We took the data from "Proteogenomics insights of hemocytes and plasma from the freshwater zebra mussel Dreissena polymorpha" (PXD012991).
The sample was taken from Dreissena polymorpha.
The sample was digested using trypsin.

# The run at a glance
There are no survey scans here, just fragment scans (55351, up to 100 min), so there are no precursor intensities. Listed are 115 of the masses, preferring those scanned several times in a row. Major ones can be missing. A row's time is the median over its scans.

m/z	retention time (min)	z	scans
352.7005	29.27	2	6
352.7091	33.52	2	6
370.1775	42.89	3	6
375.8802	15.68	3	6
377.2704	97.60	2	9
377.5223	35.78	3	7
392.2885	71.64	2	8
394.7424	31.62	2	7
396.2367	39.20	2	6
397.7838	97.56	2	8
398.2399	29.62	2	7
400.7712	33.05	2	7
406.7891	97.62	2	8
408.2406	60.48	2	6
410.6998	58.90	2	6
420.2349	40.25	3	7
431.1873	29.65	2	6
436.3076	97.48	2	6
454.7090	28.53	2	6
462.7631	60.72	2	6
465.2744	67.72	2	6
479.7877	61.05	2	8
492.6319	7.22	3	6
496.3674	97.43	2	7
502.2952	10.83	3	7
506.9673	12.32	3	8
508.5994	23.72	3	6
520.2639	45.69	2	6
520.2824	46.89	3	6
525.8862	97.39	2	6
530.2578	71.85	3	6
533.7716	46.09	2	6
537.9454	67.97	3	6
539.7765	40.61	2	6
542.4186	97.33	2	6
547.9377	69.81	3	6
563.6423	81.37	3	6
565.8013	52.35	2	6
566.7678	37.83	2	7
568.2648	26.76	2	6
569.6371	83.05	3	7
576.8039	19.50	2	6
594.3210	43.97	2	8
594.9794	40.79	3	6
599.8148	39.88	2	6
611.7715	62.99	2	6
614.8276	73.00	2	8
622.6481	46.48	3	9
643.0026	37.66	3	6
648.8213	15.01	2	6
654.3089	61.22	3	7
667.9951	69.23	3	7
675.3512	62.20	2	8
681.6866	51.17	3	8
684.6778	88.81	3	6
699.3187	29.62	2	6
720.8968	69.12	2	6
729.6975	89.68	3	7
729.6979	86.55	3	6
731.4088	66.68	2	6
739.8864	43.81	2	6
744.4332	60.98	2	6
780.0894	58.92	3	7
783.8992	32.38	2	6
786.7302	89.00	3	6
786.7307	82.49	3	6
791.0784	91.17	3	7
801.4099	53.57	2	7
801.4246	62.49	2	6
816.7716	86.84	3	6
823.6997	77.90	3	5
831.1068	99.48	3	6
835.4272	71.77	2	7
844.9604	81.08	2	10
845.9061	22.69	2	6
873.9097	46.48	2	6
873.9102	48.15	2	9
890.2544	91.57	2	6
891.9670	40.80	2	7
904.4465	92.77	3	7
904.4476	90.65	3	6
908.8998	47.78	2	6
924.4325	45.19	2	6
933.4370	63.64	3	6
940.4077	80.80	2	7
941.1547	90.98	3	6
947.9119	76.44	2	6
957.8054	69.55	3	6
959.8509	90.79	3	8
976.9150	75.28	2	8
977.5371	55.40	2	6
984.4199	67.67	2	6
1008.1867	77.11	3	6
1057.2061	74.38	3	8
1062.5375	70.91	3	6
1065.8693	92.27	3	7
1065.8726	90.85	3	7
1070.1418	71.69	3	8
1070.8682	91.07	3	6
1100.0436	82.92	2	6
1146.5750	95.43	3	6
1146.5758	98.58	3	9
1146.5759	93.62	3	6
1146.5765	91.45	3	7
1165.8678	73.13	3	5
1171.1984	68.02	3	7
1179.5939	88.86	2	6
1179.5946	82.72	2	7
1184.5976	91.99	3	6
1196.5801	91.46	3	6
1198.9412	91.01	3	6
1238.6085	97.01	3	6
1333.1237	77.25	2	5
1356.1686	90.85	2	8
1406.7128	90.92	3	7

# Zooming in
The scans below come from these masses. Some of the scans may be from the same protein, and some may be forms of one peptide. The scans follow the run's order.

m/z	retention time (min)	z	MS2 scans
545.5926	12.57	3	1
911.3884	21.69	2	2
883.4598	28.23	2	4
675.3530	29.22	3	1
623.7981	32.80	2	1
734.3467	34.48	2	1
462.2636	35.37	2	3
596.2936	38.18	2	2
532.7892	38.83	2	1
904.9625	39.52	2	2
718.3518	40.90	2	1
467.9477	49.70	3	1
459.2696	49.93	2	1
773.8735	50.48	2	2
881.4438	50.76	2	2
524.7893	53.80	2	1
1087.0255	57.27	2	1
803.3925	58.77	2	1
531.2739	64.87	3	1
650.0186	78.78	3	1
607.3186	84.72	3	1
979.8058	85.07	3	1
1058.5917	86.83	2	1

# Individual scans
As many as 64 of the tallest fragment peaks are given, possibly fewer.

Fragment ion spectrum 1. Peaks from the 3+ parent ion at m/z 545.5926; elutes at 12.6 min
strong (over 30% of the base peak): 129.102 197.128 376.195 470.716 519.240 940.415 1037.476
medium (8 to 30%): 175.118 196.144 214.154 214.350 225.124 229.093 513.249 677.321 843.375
Candidate sequences:
#1 QLNNQPPSENHSNR, probability 90%
Ions assigned:
519.240 → y9++
940.415 → y8
1037.476 → y9
470.716 → y8++
376.195 → y3
214.154 → a2
843.375 → y7
175.118 → y1
225.124 → b2-NH3
229.093 → NN internal
513.249 → y4

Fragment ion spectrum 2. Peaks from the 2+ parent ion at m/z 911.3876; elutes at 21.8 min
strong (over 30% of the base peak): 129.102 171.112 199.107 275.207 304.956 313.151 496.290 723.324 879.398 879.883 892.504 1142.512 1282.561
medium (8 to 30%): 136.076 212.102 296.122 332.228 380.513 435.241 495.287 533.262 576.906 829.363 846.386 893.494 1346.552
Candidate sequences:
#1 TPNYGM(ox)YQQC(cam)QC(cam)KK, probability 99%
Ions assigned:
1282.561 → y10-CH4SO
129.102 → y1-H2O
275.207 → y2
171.112 → a2
1142.512 → y8
199.107 → b2
723.324 → y5
313.151 → b3
136.076 → imm. Y
1346.552 → y10
435.241 → y3
296.122 → b3-NH3

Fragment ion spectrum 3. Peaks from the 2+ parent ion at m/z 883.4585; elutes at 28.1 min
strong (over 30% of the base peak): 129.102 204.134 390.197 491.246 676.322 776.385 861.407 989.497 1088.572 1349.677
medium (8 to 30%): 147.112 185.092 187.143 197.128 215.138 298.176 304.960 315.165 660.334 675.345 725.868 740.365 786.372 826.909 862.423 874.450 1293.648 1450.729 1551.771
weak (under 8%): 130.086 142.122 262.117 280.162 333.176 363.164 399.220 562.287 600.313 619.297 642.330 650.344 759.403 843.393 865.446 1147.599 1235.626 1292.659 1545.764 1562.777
Candidate sequences:
#1 LTTTGGFVKGQGGATGEGK, probability 99%
Ions assigned:
861.407 → y10
989.497 → y11
204.134 → y2
1349.677 → y15
676.322 → y8
1088.572 → y12
390.197 → y4
129.102 → y1-H2O
776.385 → y17++
491.246 → y5
826.909 → y18++
874.450 → precursor-H2O++
725.868 → y16++
1551.771 → y17
1450.729 → y16
298.176 → b3-H2O
215.138 → b2
187.143 → a2
675.345 → y15++
197.128 → b2-H2O
315.165 → y3-H2O
147.112 → y1
660.334 → b7-H2O
786.372 → y9-H2O
1292.659 → y14
759.403 → b8-H2O
333.176 → y3
1235.626 → y13
562.287 → y6
1562.777 → b17
1147.599 → b12
1545.764 → b17-NH3
843.393 → y10-H2O
619.297 → y7
363.164 → TGGF internal
130.086 → y1-NH3
399.220 → b4-H2O
262.117 → GGF internal

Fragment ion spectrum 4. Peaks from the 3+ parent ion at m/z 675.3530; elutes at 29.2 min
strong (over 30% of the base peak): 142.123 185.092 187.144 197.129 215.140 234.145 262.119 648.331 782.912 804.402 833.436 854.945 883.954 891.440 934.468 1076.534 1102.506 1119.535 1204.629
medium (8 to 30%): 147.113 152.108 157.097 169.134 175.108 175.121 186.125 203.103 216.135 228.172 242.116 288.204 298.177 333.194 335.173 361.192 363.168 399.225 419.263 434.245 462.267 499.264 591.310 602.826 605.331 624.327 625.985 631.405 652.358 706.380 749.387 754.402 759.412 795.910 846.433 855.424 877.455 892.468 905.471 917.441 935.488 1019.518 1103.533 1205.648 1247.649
Against scan 3, this peptide measures about 258.13 Da heavier. Shared peaks include scan 3's b2 and y1. Shifted by that mass: that scan's y2 to 462.267 (y4 here), y3 to 591.310 (y5 here), y4 to 648.331 (y6 here), y5 to 749.387 (y7 here), y8 to 934.468 (y10 here).
Candidate sequences:
#1 LTTTGGFVKGQGGATGEGK(carb)SK, probability 90%
Ions assigned:
187.144 → a2
215.140 → b2
197.129 → b2-H2O
1119.535 → y12
934.468 → y10
185.092 → TT-H2O internal
234.145 → y2
648.331 → y6
262.119 → GGF internal
1102.506 → y12-NH3
1204.629 → b13
854.945 → y18++
804.402 → y17++
298.177 → b3-H2O
462.267 → y4
175.108 → TT-CO internal
749.387 → y7
203.103 → TT internal
905.471 → y19++
877.455 → y9
624.327 → y13++
1247.649 → y13
363.168 → TGGF internal
147.113 → y1
846.433 → y18-NH3++
602.826 → b13++
216.135 → y2-H2O
228.172 → VK internal
917.441 → y10-NH3
186.125 → KG internal
591.310 → y5
795.910 → y17-NH3++
759.412 → b8-H2O
399.225 → b4-H2O

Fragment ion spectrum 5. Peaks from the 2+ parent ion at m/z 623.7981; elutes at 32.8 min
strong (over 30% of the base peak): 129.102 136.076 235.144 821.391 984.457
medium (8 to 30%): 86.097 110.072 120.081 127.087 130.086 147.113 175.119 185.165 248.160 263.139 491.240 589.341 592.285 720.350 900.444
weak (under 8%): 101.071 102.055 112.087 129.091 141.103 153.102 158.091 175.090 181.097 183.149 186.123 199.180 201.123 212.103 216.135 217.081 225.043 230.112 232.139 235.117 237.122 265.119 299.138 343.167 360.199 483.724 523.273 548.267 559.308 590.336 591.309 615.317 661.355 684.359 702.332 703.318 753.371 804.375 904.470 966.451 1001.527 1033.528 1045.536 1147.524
Candidate sequences:
#1 VYYTQTMQGR, probability 99%
Ions assigned:
136.076 → imm. Y
235.144 → a2
984.457 → y8
821.391 → y7
263.139 → b2
592.285 → y5
720.350 → y6
175.119 → y1
491.240 → y4
101.071 → imm. Q
966.451 → y8-H2O
232.139 → y2
237.122 → YT-CO internal
360.199 → y3
265.119 → YT internal
112.087 → imm. R-NH3
703.318 → y6-NH3
702.332 → y6-H2O
1147.524 → y9
230.112 → TQ internal
804.375 → y7-NH3
212.103 → TQ-H2O internal
483.724 → y8-H2O++
343.167 → y3-NH3
158.091 → y1-NH3

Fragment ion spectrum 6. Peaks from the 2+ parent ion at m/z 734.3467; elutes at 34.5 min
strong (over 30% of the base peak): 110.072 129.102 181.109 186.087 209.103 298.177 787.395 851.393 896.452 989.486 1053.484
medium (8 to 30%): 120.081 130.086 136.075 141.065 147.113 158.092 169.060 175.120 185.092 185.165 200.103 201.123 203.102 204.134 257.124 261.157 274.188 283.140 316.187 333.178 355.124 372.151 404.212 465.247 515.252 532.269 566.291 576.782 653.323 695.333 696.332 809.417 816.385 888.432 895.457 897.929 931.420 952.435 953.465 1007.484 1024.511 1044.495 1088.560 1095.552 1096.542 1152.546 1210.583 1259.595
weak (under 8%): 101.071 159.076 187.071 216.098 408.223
Candidate sequences: no peptide assigned

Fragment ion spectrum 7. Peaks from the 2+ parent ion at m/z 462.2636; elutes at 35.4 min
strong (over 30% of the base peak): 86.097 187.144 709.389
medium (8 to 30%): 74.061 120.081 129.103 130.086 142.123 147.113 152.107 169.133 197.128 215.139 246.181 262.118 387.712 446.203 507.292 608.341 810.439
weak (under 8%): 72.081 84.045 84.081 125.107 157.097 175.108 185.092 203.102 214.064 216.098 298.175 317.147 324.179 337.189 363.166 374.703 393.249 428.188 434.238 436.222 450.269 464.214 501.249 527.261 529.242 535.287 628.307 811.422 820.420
Relative to scan 3, the neutral mass is about 842.39 Da lighter. Recurring here: scan 3's b2 and y1. Moved by the same mass: that scan's y12 to 246.181 (y2 here), y14 to 450.269 (y4 here), y15 to 507.292 (y5 here), y16 to 608.341 (y6 here), y17 to 709.389 (y7 here).
Candidate sequences:
#1 LTTTGGFVK, probability 99%
Ions assigned:
86.097 → imm. L/I
187.144 → a2
709.389 → y7
608.341 → y6
507.292 → y5
215.139 → b2
147.113 → y1
246.181 → y2
197.128 → b2-H2O
74.061 → imm. T
810.439 → y8
130.086 → y1-NH3
129.103 → y1-H2O
262.118 → GGF internal
120.081 → imm. F
185.092 → TT-H2O internal
84.081 → imm. K-NH3
393.249 → y3
72.081 → imm. V
363.166 → TGGF internal
175.108 → TT-CO internal
450.269 → y4
203.102 → TT internal
216.098 → TGG internal
317.147 → TTGG internal
298.175 → b3-H2O

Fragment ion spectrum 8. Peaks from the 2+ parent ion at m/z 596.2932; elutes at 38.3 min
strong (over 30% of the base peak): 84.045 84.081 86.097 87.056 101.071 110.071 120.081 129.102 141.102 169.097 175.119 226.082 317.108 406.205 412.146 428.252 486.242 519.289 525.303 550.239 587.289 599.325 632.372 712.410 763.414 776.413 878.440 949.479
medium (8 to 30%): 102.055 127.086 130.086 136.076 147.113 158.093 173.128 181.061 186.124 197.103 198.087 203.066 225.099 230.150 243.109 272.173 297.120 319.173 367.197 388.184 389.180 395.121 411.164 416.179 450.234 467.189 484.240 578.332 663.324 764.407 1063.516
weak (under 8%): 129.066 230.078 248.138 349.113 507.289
Candidate sequences:
#1 QNADMIISGSR, probability 99%
Ions assigned:
519.289 → y5
86.097 → imm. L/I
412.146 → b4-NH3
406.205 → y4
632.372 → y6
763.414 → y7
949.479 → y9
878.440 → y8
87.056 → imm. N
175.119 → y1
84.045 → imm. Q-NH3
587.289 → precursor-H2O++
101.071 → a1
226.082 → b2-NH3
297.120 → b3-NH3
225.099 → b2-H2O
243.109 → b2
389.180 → y4-NH3
411.164 → b4-H2O
319.173 → y3
158.093 → y1-NH3
1063.516 → y10
Likely also present: SDNVLLGM(ox)NGR, 2+, precursor 596.29. Ions: b2 203.066, b3 317.108, b4 416.179, y5 550.239, y6 663.324, y7 776.413

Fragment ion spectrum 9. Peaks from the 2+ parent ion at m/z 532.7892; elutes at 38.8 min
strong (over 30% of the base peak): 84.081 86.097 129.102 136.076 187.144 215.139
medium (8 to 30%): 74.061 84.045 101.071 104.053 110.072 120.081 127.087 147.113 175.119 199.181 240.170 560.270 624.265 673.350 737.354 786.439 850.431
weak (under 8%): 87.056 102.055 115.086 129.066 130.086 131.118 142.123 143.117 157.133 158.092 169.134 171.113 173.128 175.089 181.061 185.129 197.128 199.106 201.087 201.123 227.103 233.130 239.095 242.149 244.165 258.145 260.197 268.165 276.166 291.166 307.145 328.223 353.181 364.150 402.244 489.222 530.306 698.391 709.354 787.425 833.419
Candidate sequences:
#1 TILIAM(ox)DGSK, probability 98%
Ions assigned:
86.097 → imm. L/I
187.144 → a2
129.102 → y1-H2O
215.139 → b2
84.081 → imm. K-NH3
786.439 → y8-CH4SO
147.113 → y1
624.265 → y6
560.270 → y6-CH4SO
850.431 → y8
104.053 → imm. M
74.061 → a1
737.354 → y7
673.350 → y7-CH4SO
130.086 → y1-NH3
291.166 → y3
185.129 → IA internal
197.128 → b2-H2O
157.133 → IA-CO internal
328.223 → b3

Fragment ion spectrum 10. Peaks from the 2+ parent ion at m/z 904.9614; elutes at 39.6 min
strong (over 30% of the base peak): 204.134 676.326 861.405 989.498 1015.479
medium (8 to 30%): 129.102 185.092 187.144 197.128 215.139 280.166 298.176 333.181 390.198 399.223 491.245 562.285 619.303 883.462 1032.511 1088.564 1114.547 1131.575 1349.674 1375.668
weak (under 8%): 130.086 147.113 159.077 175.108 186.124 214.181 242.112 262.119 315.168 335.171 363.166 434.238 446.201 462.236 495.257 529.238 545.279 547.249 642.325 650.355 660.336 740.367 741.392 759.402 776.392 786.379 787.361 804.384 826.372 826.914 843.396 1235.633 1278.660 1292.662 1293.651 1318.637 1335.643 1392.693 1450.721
Candidate sequences: no confident match

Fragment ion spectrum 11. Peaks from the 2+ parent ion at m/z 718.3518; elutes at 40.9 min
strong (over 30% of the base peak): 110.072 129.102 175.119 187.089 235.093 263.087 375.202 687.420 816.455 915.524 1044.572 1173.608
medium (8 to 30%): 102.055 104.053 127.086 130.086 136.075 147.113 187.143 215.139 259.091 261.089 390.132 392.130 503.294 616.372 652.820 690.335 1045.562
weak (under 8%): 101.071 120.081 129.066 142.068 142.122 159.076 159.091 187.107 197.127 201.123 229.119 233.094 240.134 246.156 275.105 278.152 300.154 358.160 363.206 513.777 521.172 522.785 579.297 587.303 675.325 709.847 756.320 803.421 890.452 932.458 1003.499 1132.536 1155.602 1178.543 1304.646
Candidate sequences:
#1 MMEEVEAIKAER, probability 99%
Ions assigned:
816.455 → y7
235.093 → a2
1173.608 → y10
375.202 → y3
915.524 → y8
175.119 → y1
687.420 → y6
1044.572 → y9
263.087 → b2
104.053 → imm. M
503.294 → y4
616.372 → y5
259.091 → EE internal
390.132 → MEE internal
392.130 → b3
261.089 → ME internal
102.055 → imm. E
652.820 → y11++
201.123 → EV-CO internal
521.172 → b4
1304.646 → y11
587.303 → y10++
1155.602 → y10-H2O
233.094 → ME-CO internal
1132.536 → b10
522.785 → y9++
709.847 → precursor-NH3++
300.154 → VEA internal
358.160 → EEV internal
229.119 → EV internal
513.777 → y9-H2O++

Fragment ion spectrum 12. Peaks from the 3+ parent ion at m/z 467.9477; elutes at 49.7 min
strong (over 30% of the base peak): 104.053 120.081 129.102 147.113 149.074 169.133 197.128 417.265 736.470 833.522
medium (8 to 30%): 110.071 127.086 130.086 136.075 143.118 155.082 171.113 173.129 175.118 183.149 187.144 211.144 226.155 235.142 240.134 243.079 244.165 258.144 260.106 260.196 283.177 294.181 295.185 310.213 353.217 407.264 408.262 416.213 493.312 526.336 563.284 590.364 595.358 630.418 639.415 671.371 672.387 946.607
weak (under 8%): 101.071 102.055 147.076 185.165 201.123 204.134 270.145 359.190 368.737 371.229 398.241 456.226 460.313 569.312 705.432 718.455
Candidate sequences:
#1 MQPVLPPLGPKPK, probability 99%
Ions assigned:
104.053 → imm. M
833.522 → y8
129.102 → y1-H2O
736.470 → y7
417.265 → y8++
147.113 → y1
260.106 → b2
226.155 → y2-H2O
526.336 → y5
590.364 → PPLGPK internal
244.165 → y2
243.079 → b2-NH3
310.213 → PVL internal
946.607 → y9
130.086 → y1-NH3
283.177 → GPK internal
639.415 → y6
407.264 → PVLP internal
493.312 → PLGPK internal
569.312 → b5
368.737 → y7++
101.071 → imm. Q
456.226 → b4

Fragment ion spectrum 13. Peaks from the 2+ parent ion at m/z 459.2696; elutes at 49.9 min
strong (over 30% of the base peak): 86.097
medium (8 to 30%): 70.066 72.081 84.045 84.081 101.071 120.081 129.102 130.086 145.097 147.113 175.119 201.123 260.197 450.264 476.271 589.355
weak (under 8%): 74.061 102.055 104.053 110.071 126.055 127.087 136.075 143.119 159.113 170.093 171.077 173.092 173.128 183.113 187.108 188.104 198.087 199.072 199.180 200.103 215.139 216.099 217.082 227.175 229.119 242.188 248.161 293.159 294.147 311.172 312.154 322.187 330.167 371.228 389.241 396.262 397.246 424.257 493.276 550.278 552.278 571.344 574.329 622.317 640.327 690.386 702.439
Candidate sequences:
#1 QSLISELK, probability 99%
Ions assigned:
86.097 → imm. L/I
129.102 → y1-H2O
476.271 → y4
260.197 → y2
147.113 → y1
201.123 → SL internal
84.081 → imm. K-NH3
130.086 → y1-NH3
589.355 → y5
101.071 → a1
84.045 → imm. E-H2O
450.264 → precursor-H2O++
640.327 → b6-H2O
198.087 → b2-H2O
311.172 → b3-H2O
199.180 → LI-CO internal
217.082 → SE internal
102.055 → imm. E
312.154 → b3-NH3
702.439 → y6
330.167 → ISE internal
183.113 → SL-H2O internal
424.257 → b4-H2O
199.072 → b2-NH3
371.228 → y3-H2O
188.104 → a2
173.128 → SL-CO internal
216.099 → b2
389.241 → y3
242.188 → y2-H2O
227.175 → LI internal
571.344 → y5-H2O

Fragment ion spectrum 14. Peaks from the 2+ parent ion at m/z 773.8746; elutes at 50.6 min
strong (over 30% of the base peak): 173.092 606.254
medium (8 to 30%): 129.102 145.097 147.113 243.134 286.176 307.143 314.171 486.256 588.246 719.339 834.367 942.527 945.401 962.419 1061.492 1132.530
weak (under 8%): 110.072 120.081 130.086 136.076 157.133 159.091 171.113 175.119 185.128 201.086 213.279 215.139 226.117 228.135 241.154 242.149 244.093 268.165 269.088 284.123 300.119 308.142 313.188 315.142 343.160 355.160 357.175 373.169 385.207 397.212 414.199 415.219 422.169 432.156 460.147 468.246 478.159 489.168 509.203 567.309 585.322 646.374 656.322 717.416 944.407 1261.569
Candidate sequences:
#1 TALEAVQDIPSDC(cam)K, probability 99%
Ions assigned:
606.254 → y5
173.092 → b2
307.143 → y2
719.339 → y6
314.171 → ALE internal
129.102 → y1-H2O
945.401 → y8-NH3
1061.492 → y9
243.134 → LE internal
286.176 → b3
1132.530 → y10
145.097 → a2
962.419 → y8
834.367 → y7
486.256 → b5
588.246 → y5-H2O
147.113 → y1
415.219 → b4
468.246 → b5-H2O
1261.569 → y11
460.147 → PSDC(cam) internal
509.203 → y4
215.139 → LE-CO internal
244.093 → QD internal
944.407 → y8-H2O
300.119 → PSD internal
397.212 → b4-H2O
422.169 → y3
185.128 → AL internal
585.322 → b6
414.199 → AVQD internal
130.086 → y1-NH3
343.160 → VQD internal
385.207 → ALEA internal
268.165 → b3-H2O
157.133 → AL-CO internal
201.086 → EA internal
357.175 → QDI internal
567.309 → b6-H2O
171.113 → AV internal
228.135 → VQ internal

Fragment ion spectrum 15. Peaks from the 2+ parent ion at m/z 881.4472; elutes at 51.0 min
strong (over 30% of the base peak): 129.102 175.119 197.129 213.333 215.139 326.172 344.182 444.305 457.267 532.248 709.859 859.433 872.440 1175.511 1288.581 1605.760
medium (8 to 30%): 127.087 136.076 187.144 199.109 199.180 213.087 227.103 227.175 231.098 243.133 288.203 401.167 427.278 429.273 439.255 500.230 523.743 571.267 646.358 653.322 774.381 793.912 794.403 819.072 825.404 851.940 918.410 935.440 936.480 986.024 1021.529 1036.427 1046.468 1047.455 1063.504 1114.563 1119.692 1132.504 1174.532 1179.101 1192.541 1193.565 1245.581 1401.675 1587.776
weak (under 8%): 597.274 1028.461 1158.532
Candidate sequences:
#1 LTELIEQC(cam)ESDLRR, probability 99%
Ions assigned:
344.182 → b3
175.119 → y1
444.305 → y3
326.172 → b3-H2O
1175.511 → y9-NH3
872.440 → precursor-H2O++
457.267 → b4
197.129 → b2-H2O
709.859 → y11++
532.248 → y8++
1288.581 → y10-NH3
215.139 → b2
1046.468 → y8-NH3
1587.776 → b13
918.410 → y7-NH3
646.358 → y5
1192.541 → y9
1401.675 → y11-NH3
243.133 → EL internal
429.273 → a4
427.278 → y3-NH3
774.381 → y12++
213.087 → TE-H2O internal
231.098 → TE internal
1174.532 → y9-H2O
227.175 → LI internal
439.255 → b4-H2O
187.144 → a2
523.743 → y8-NH3++
199.180 → LI-CO internal
935.440 → y7
653.322 → y10++
1063.504 → y8

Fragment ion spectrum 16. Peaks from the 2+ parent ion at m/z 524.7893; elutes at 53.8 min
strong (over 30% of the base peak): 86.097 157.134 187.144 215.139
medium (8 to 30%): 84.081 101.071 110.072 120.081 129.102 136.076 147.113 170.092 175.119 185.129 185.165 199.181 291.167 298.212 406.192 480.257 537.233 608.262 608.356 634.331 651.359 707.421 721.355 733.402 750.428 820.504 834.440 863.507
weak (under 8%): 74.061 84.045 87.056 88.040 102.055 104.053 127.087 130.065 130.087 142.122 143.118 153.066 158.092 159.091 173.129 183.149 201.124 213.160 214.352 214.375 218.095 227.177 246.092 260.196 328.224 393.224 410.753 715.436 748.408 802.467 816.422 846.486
Relative to scan 9, this peptide measures about 16.00 Da lighter. The peaks in common include that scan's b2, b3, y1 and y3. Shifted by that mass: scan 9's y7 to 721.355, y8 to 834.440.
Candidate sequences:
#1 TILIAMDGSK, probability 99%
Ions assigned:
187.144 → a2
86.097 → imm. L/I
157.134 → IA-CO internal
215.139 → b2
185.129 → IA internal
834.440 → y8
129.102 → y1-H2O
721.355 → y7
291.167 → y3
84.081 → imm. K-NH3
199.181 → IL-CO internal
298.212 → LIA internal
406.192 → y4
537.233 → y5
147.113 → y1
328.224 → b3
227.177 → IL internal
130.087 → y1-NH3
74.061 → a1
104.053 → imm. M
88.040 → imm. D
816.422 → y8-H2O

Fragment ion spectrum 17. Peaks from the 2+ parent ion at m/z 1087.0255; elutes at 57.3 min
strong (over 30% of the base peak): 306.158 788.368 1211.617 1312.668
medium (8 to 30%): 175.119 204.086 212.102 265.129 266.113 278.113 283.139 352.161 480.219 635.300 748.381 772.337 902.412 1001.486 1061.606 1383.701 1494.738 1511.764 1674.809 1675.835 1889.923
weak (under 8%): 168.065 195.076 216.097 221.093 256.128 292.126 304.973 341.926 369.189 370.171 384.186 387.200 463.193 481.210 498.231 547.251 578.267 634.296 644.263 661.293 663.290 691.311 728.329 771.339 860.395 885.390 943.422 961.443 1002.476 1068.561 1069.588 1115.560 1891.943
Candidate sequences:
#1 NPASQYQATPIVNPGGGVDMR via the M+1 peak, probability 99%
Ions assigned:
1211.617 → y12
306.158 → y2
788.368 → y8
1312.668 → y13
1383.701 → y14
902.412 → y9
212.102 → b2
1511.764 → y15
1674.809 → y16
283.139 → b3
1001.486 → y10
266.113 → b3-NH3
265.129 → b3-H2O
175.119 → y1
1494.738 → y15-NH3
352.161 → b4-H2O
480.219 → b5-H2O
772.337 → b7-NH3
635.300 → y6 13C
1889.923 → y18
961.443 → b9
481.210 → b5-NH3
498.231 → b5
661.293 → b6
860.395 → b8
370.171 → b4
691.311 → y7
771.339 → b7-H2O
644.263 → b6-NH3
885.390 → y9-NH3
195.076 → b2-NH3
216.097 → SQ internal
634.296 → y6
384.186 → PASQ internal
292.126 → QY internal
943.422 → b9-H2O
547.251 → PASQY internal
256.128 → PAS internal

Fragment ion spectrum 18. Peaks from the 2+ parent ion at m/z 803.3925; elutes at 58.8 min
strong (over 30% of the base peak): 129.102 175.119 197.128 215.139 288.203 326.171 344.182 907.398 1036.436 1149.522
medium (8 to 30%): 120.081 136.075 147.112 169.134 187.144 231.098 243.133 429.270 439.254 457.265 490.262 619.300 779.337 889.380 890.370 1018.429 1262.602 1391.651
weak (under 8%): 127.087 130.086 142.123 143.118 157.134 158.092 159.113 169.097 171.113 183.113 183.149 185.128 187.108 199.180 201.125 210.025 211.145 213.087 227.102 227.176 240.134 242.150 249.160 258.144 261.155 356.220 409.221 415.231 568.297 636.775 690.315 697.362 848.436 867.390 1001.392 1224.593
Relative to scan 15, this peptide measures about 156.11 Da lighter. Shared peaks include that scan's b2, b3, b4 and y1. Moved by the same mass: scan 15's y3 to 288.203 (y2 here), y7 to 779.337 (y6 here), y8 to 907.398 (y7 here), y9 to 1036.436 (y8 here).
Candidate sequences:
#1 LTELIEQC(cam)ESDLR, probability 99%
Ions assigned:
1036.436 → y8
288.203 → y2
1149.522 → y9
197.128 → b2-H2O
326.171 → b3-H2O
344.182 → b3
907.398 → y7
215.139 → b2
175.119 → y1
457.265 → b4
779.337 → y6
243.133 → EL internal
1262.602 → y10
187.144 → a2
231.098 → TE internal
890.370 → y7-NH3
1391.651 → y11
429.270 → a4
490.262 → y4
619.300 → y5
1018.429 → y8-H2O
439.254 → b4-H2O
889.380 → y7-H2O
199.180 → LI-CO internal
227.176 → LI internal
158.092 → y1-NH3
356.220 → ELI internal
213.087 → TE-H2O internal

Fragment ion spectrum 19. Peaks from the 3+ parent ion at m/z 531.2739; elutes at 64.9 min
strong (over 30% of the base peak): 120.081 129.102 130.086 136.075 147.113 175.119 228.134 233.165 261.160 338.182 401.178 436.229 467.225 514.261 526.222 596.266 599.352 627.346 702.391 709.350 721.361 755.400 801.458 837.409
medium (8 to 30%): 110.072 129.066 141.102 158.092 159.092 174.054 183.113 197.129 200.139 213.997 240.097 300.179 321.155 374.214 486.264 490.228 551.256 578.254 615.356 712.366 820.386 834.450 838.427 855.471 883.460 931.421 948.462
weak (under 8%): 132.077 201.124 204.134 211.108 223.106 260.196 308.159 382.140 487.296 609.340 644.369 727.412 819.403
Candidate sequences:
#1 ERDLIQQIEEYR, probability 99%
Ions assigned:
514.261 → b4
596.266 → y4
627.346 → b5
338.182 → y2
136.075 → imm. Y
175.119 → y1
401.178 → b3
709.350 → y5
436.229 → y10+++
599.352 → a5
467.225 → y3
837.409 → y6
755.400 → b6
883.460 → b7
321.155 → y2-NH3
578.254 → y4-H2O
158.092 → y1-NH3
486.264 → a4
820.386 → y6-NH3
855.471 → a7
727.412 → a6
819.403 → y6-H2O
609.340 → b5-H2O

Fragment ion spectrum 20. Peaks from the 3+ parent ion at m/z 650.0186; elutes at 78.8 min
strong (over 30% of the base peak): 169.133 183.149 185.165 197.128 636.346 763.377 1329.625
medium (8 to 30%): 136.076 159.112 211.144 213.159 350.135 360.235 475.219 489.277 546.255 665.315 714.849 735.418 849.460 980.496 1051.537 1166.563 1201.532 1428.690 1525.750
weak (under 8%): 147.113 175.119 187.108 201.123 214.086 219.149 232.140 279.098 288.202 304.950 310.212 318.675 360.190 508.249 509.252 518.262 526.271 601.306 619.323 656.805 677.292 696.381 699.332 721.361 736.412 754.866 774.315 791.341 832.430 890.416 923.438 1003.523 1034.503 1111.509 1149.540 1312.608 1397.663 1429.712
Candidate sequences:
#1 IVPIPVYDAMNVFEGRK, probability 99%
Ions assigned:
183.149 → PI-CO internal
763.377 → y13++
169.133 → VP-CO internal
185.165 → a2
1329.625 → y11
197.128 → VP internal
636.346 → y5
1166.563 → y10
211.144 → PI internal
1051.537 → y9
665.315 → y11++
849.460 → y7
1525.750 → y13
980.496 → y8
213.159 → b2
475.219 → PVYD internal
360.235 → y3
489.277 → y4
735.418 → y6
136.076 → imm. Y
546.255 → PVYDA internal
714.849 → y12++
350.135 → YDA internal
1428.690 → y12
360.190 → PVY internal
147.113 → y1
1312.608 → y11-NH3
754.866 → y13-NH3++
279.098 → YD internal
526.271 → y9++
1149.540 → y10-NH3
832.430 → y7-NH3
677.292 → PVYDAM internal
1034.503 → y9-NH3
310.212 → b3
619.323 → y5-NH3
656.805 → y11-NH3++
318.675 → y5++

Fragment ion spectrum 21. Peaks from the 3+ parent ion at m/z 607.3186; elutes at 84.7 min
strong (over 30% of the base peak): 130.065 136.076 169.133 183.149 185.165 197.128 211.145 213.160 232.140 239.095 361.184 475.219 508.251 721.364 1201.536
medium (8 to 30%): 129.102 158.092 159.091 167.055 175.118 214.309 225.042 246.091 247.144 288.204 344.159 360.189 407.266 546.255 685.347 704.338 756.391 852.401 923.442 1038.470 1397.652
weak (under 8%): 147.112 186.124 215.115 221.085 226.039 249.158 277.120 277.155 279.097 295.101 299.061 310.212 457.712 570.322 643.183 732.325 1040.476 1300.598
Compared with scan 20, the neutral mass is about 128.10 Da lighter. Recurring here: scan 20's b2 and b3. Moved by the same mass: scan 20's y3 to 232.140 (y2 here), y4 to 361.184 (y3 here), y5 to 508.251 (y4 here), y7 to 721.364 (y6 here), y8 to 852.401 (y7 here).
Candidate sequences:
#1 IVPIPVYDAMNVFEGR, probability 99%
Ions assigned:
508.251 → y4
185.165 → a2
183.149 → PI-CO internal
721.364 → y6
232.140 → y2
169.133 → VP-CO internal
475.219 → PVYD internal
197.128 → VP internal
1201.536 → y10
361.184 → y3
136.076 → imm. Y
213.160 → b2
211.145 → PI internal
175.118 → y1
852.401 → y7
923.442 → y8
546.255 → PVYDA internal
1397.652 → y12
704.338 → y6-NH3
1038.470 → y9
407.266 → VPIP internal
360.189 → PVY internal
158.092 → y1-NH3
344.159 → y3-NH3
246.091 → MN internal
247.144 → VF internal
1300.598 → y11
279.097 → YD internal
310.212 → b3
215.115 → y2-NH3
277.120 → FE internal

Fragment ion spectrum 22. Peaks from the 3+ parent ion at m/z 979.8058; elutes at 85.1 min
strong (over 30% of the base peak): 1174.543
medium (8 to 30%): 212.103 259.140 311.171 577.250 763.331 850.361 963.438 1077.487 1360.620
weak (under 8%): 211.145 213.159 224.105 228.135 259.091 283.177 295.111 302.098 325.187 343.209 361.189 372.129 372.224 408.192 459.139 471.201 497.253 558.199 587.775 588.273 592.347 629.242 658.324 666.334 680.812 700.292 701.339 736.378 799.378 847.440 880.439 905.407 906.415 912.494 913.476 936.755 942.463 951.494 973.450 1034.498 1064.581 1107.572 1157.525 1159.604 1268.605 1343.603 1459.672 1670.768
Candidate sequences:
#1 SK(carb)IFM(ox)ITNLC(cam)PNVWPNLSWC(cam)NQR, probability 85%
#2 none of these, probability 15%
Ions assigned:
1174.543 → y9
212.103 → PN internal
1360.620 → y10
850.361 → y6
259.140 → b2
577.250 → y4
311.171 → PNV internal
963.438 → y7
763.331 → y5
1077.487 → y8
1670.768 → y13
1157.525 → y9-NH3
372.224 → b3
1107.572 → b9
1459.672 → y11
1343.603 → y10-NH3
408.192 → IFM(ox) internal
588.273 → y9++ 13C
471.201 → C(cam)PNV internal
228.135 → NL internal
680.812 → y10++
587.775 → y9++
666.334 → b5
325.187 → PNL internal
497.253 → PNVW internal
295.111 → FM(ox) internal

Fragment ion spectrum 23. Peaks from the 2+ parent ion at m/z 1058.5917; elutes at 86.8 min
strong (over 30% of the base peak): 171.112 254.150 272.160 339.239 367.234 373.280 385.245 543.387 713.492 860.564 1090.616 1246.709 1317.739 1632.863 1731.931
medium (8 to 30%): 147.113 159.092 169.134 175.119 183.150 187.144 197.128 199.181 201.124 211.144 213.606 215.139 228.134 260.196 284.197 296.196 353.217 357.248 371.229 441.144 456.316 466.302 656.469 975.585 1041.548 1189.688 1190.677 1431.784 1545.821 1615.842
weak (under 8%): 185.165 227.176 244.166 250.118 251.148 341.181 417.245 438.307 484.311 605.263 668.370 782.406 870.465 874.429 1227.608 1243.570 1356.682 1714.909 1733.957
Candidate sequences:
#1 GLTIVSNNAGVDDFGLGLLLK, probability 99%
Ions assigned:
254.150 → b3-H2O
272.160 → b3
1246.709 → y12
367.234 → b4-H2O
1632.863 → y16
860.564 → y8
543.387 → y5
1090.616 → y10
1317.739 → y13
385.245 → b4
713.492 → y7
1731.931 → y17
171.112 → b2
373.280 → y3
975.585 → y9
1431.784 → y14
187.144 → LT-CO internal
260.196 → y2
199.181 → LL-CO internal
215.139 → LT internal
284.197 → LGL internal
1545.821 → y15
147.113 → y1
197.128 → LT-H2O internal
357.248 → a4
466.302 → b5-H2O
228.134 → AGV internal
656.469 → y6
1615.842 → y16-NH3
1189.688 → y11
456.316 → a5
782.406 → b8-NH3
484.311 → b5
244.166 → a3
668.370 → b7-NH3
870.465 → b9
1714.909 → y17-NH3
227.176 → LL internal

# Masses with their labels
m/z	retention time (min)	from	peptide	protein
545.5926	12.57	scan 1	QLNNQPPSENHSNR	IMD domain-containing protein (A0A9D4EBR3)
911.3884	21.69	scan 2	TPNYGM(ox)YQQC(cam)QC(cam)KK	Cellulase (A0A9D4HNF6)
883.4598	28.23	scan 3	LTTTGGFVKGQGGATGEGK	Cellulase (A0A9D4HNF6)
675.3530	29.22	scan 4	LTTTGGFVKGQGGATGEGK(carb)SK	Cellulase (A0A9D4HNF6)
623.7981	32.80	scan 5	VYYTQTMQGR	C1q domain-containing protein (A0A9D4EUZ5)
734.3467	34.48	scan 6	unassigned	-
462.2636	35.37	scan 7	LTTTGGFVK	Cellulase (A0A9D4HNF6)
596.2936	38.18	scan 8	QNADMIISGSR	UspA domain-containing protein (A0A9D4K9E3)
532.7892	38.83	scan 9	TILIAM(ox)DGSK	UspA domain-containing protein (A0A9D4K9E3)
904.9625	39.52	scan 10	unassigned	-
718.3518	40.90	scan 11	MMEEVEAIKAER	ALIX V-shaped domain-containing protein (A0A9D4HTJ0)
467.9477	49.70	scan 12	MQPVLPPLGPKPK	IMD domain-containing protein (A0A9D4EBR3)
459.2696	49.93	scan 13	QSLISELK	IMD domain-containing protein (A0A9D4EBR3)
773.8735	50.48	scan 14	TALEAVQDIPSDC(cam)K	Uncharacterized protein (A0A9D4DCV2)
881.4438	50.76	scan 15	LTELIEQC(cam)ESDLRR	Calcium uniporter protein (A0A9D4RN81)
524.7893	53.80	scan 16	TILIAMDGSK	UspA domain-containing protein (A0A9D4K9E3)
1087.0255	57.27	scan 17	NPASQYQATPIVNPGGGVDMR via the M+1 peak	IMD domain-containing protein (A0A9D4EBR3)
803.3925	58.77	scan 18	LTELIEQC(cam)ESDLR	Calcium uniporter protein (A0A9D4RN81)
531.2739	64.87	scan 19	ERDLIQQIEEYR	Calcium uniporter protein (A0A9D4RN81)
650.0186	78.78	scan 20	IVPIPVYDAMNVFEGRK	ALIX V-shaped domain-containing protein (A0A9D4HTJ0)
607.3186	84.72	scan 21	IVPIPVYDAMNVFEGR	ALIX V-shaped domain-containing protein (A0A9D4HTJ0)
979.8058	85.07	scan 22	SK(carb)IFM(ox)ITNLC(cam)PNVWPNLSWC(cam)NQR	Cellulase (A0A9D4HNF6)
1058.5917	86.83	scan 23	GLTIVSNNAGVDDFGLGLLLK	Uncharacterized protein (A0A9D4DCV2)

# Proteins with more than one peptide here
- Scans 1, 12, 13 and 17: 4 peptides of IMD domain-containing protein (DPMN_177217, A0A9D4EBR3). These scans cover residues 447-459, 618-631 and 841-869 of its 886 residues.
- Scans 2, 3, 4, 7 and 22: 5 peptides of Cellulase (DPMN_050895, A0A9D4HNF6). These scans cover residues 94-135 and 185-198 of its 206 residues.
- Scans 8, 9 and 16: 2 peptides of UspA domain-containing protein (DPMN_108951, A0A9D4K9E3). These scans cover residues 11-20 and 114-124 of its 162 residues.
- Scans 11, 20 and 21: 3 peptides of ALIX V-shaped domain-containing protein (DPMN_056792, A0A9D4HTJ0). These scans cover residues 21-37 and 217-228 of its 336 residues.
- Scans 14 and 23: 2 peptides of Uncharacterized protein (DPMN_181711, A0A9D4DCV2). These scans cover residues 46-59 and 85-105 of its 234 residues.
- Scans 15, 18 and 19: 3 peptides of Calcium uniporter protein (DPMN_035706, A0A9D4RN81). These scans cover residues 183-194 and 303-316 of its 330 residues.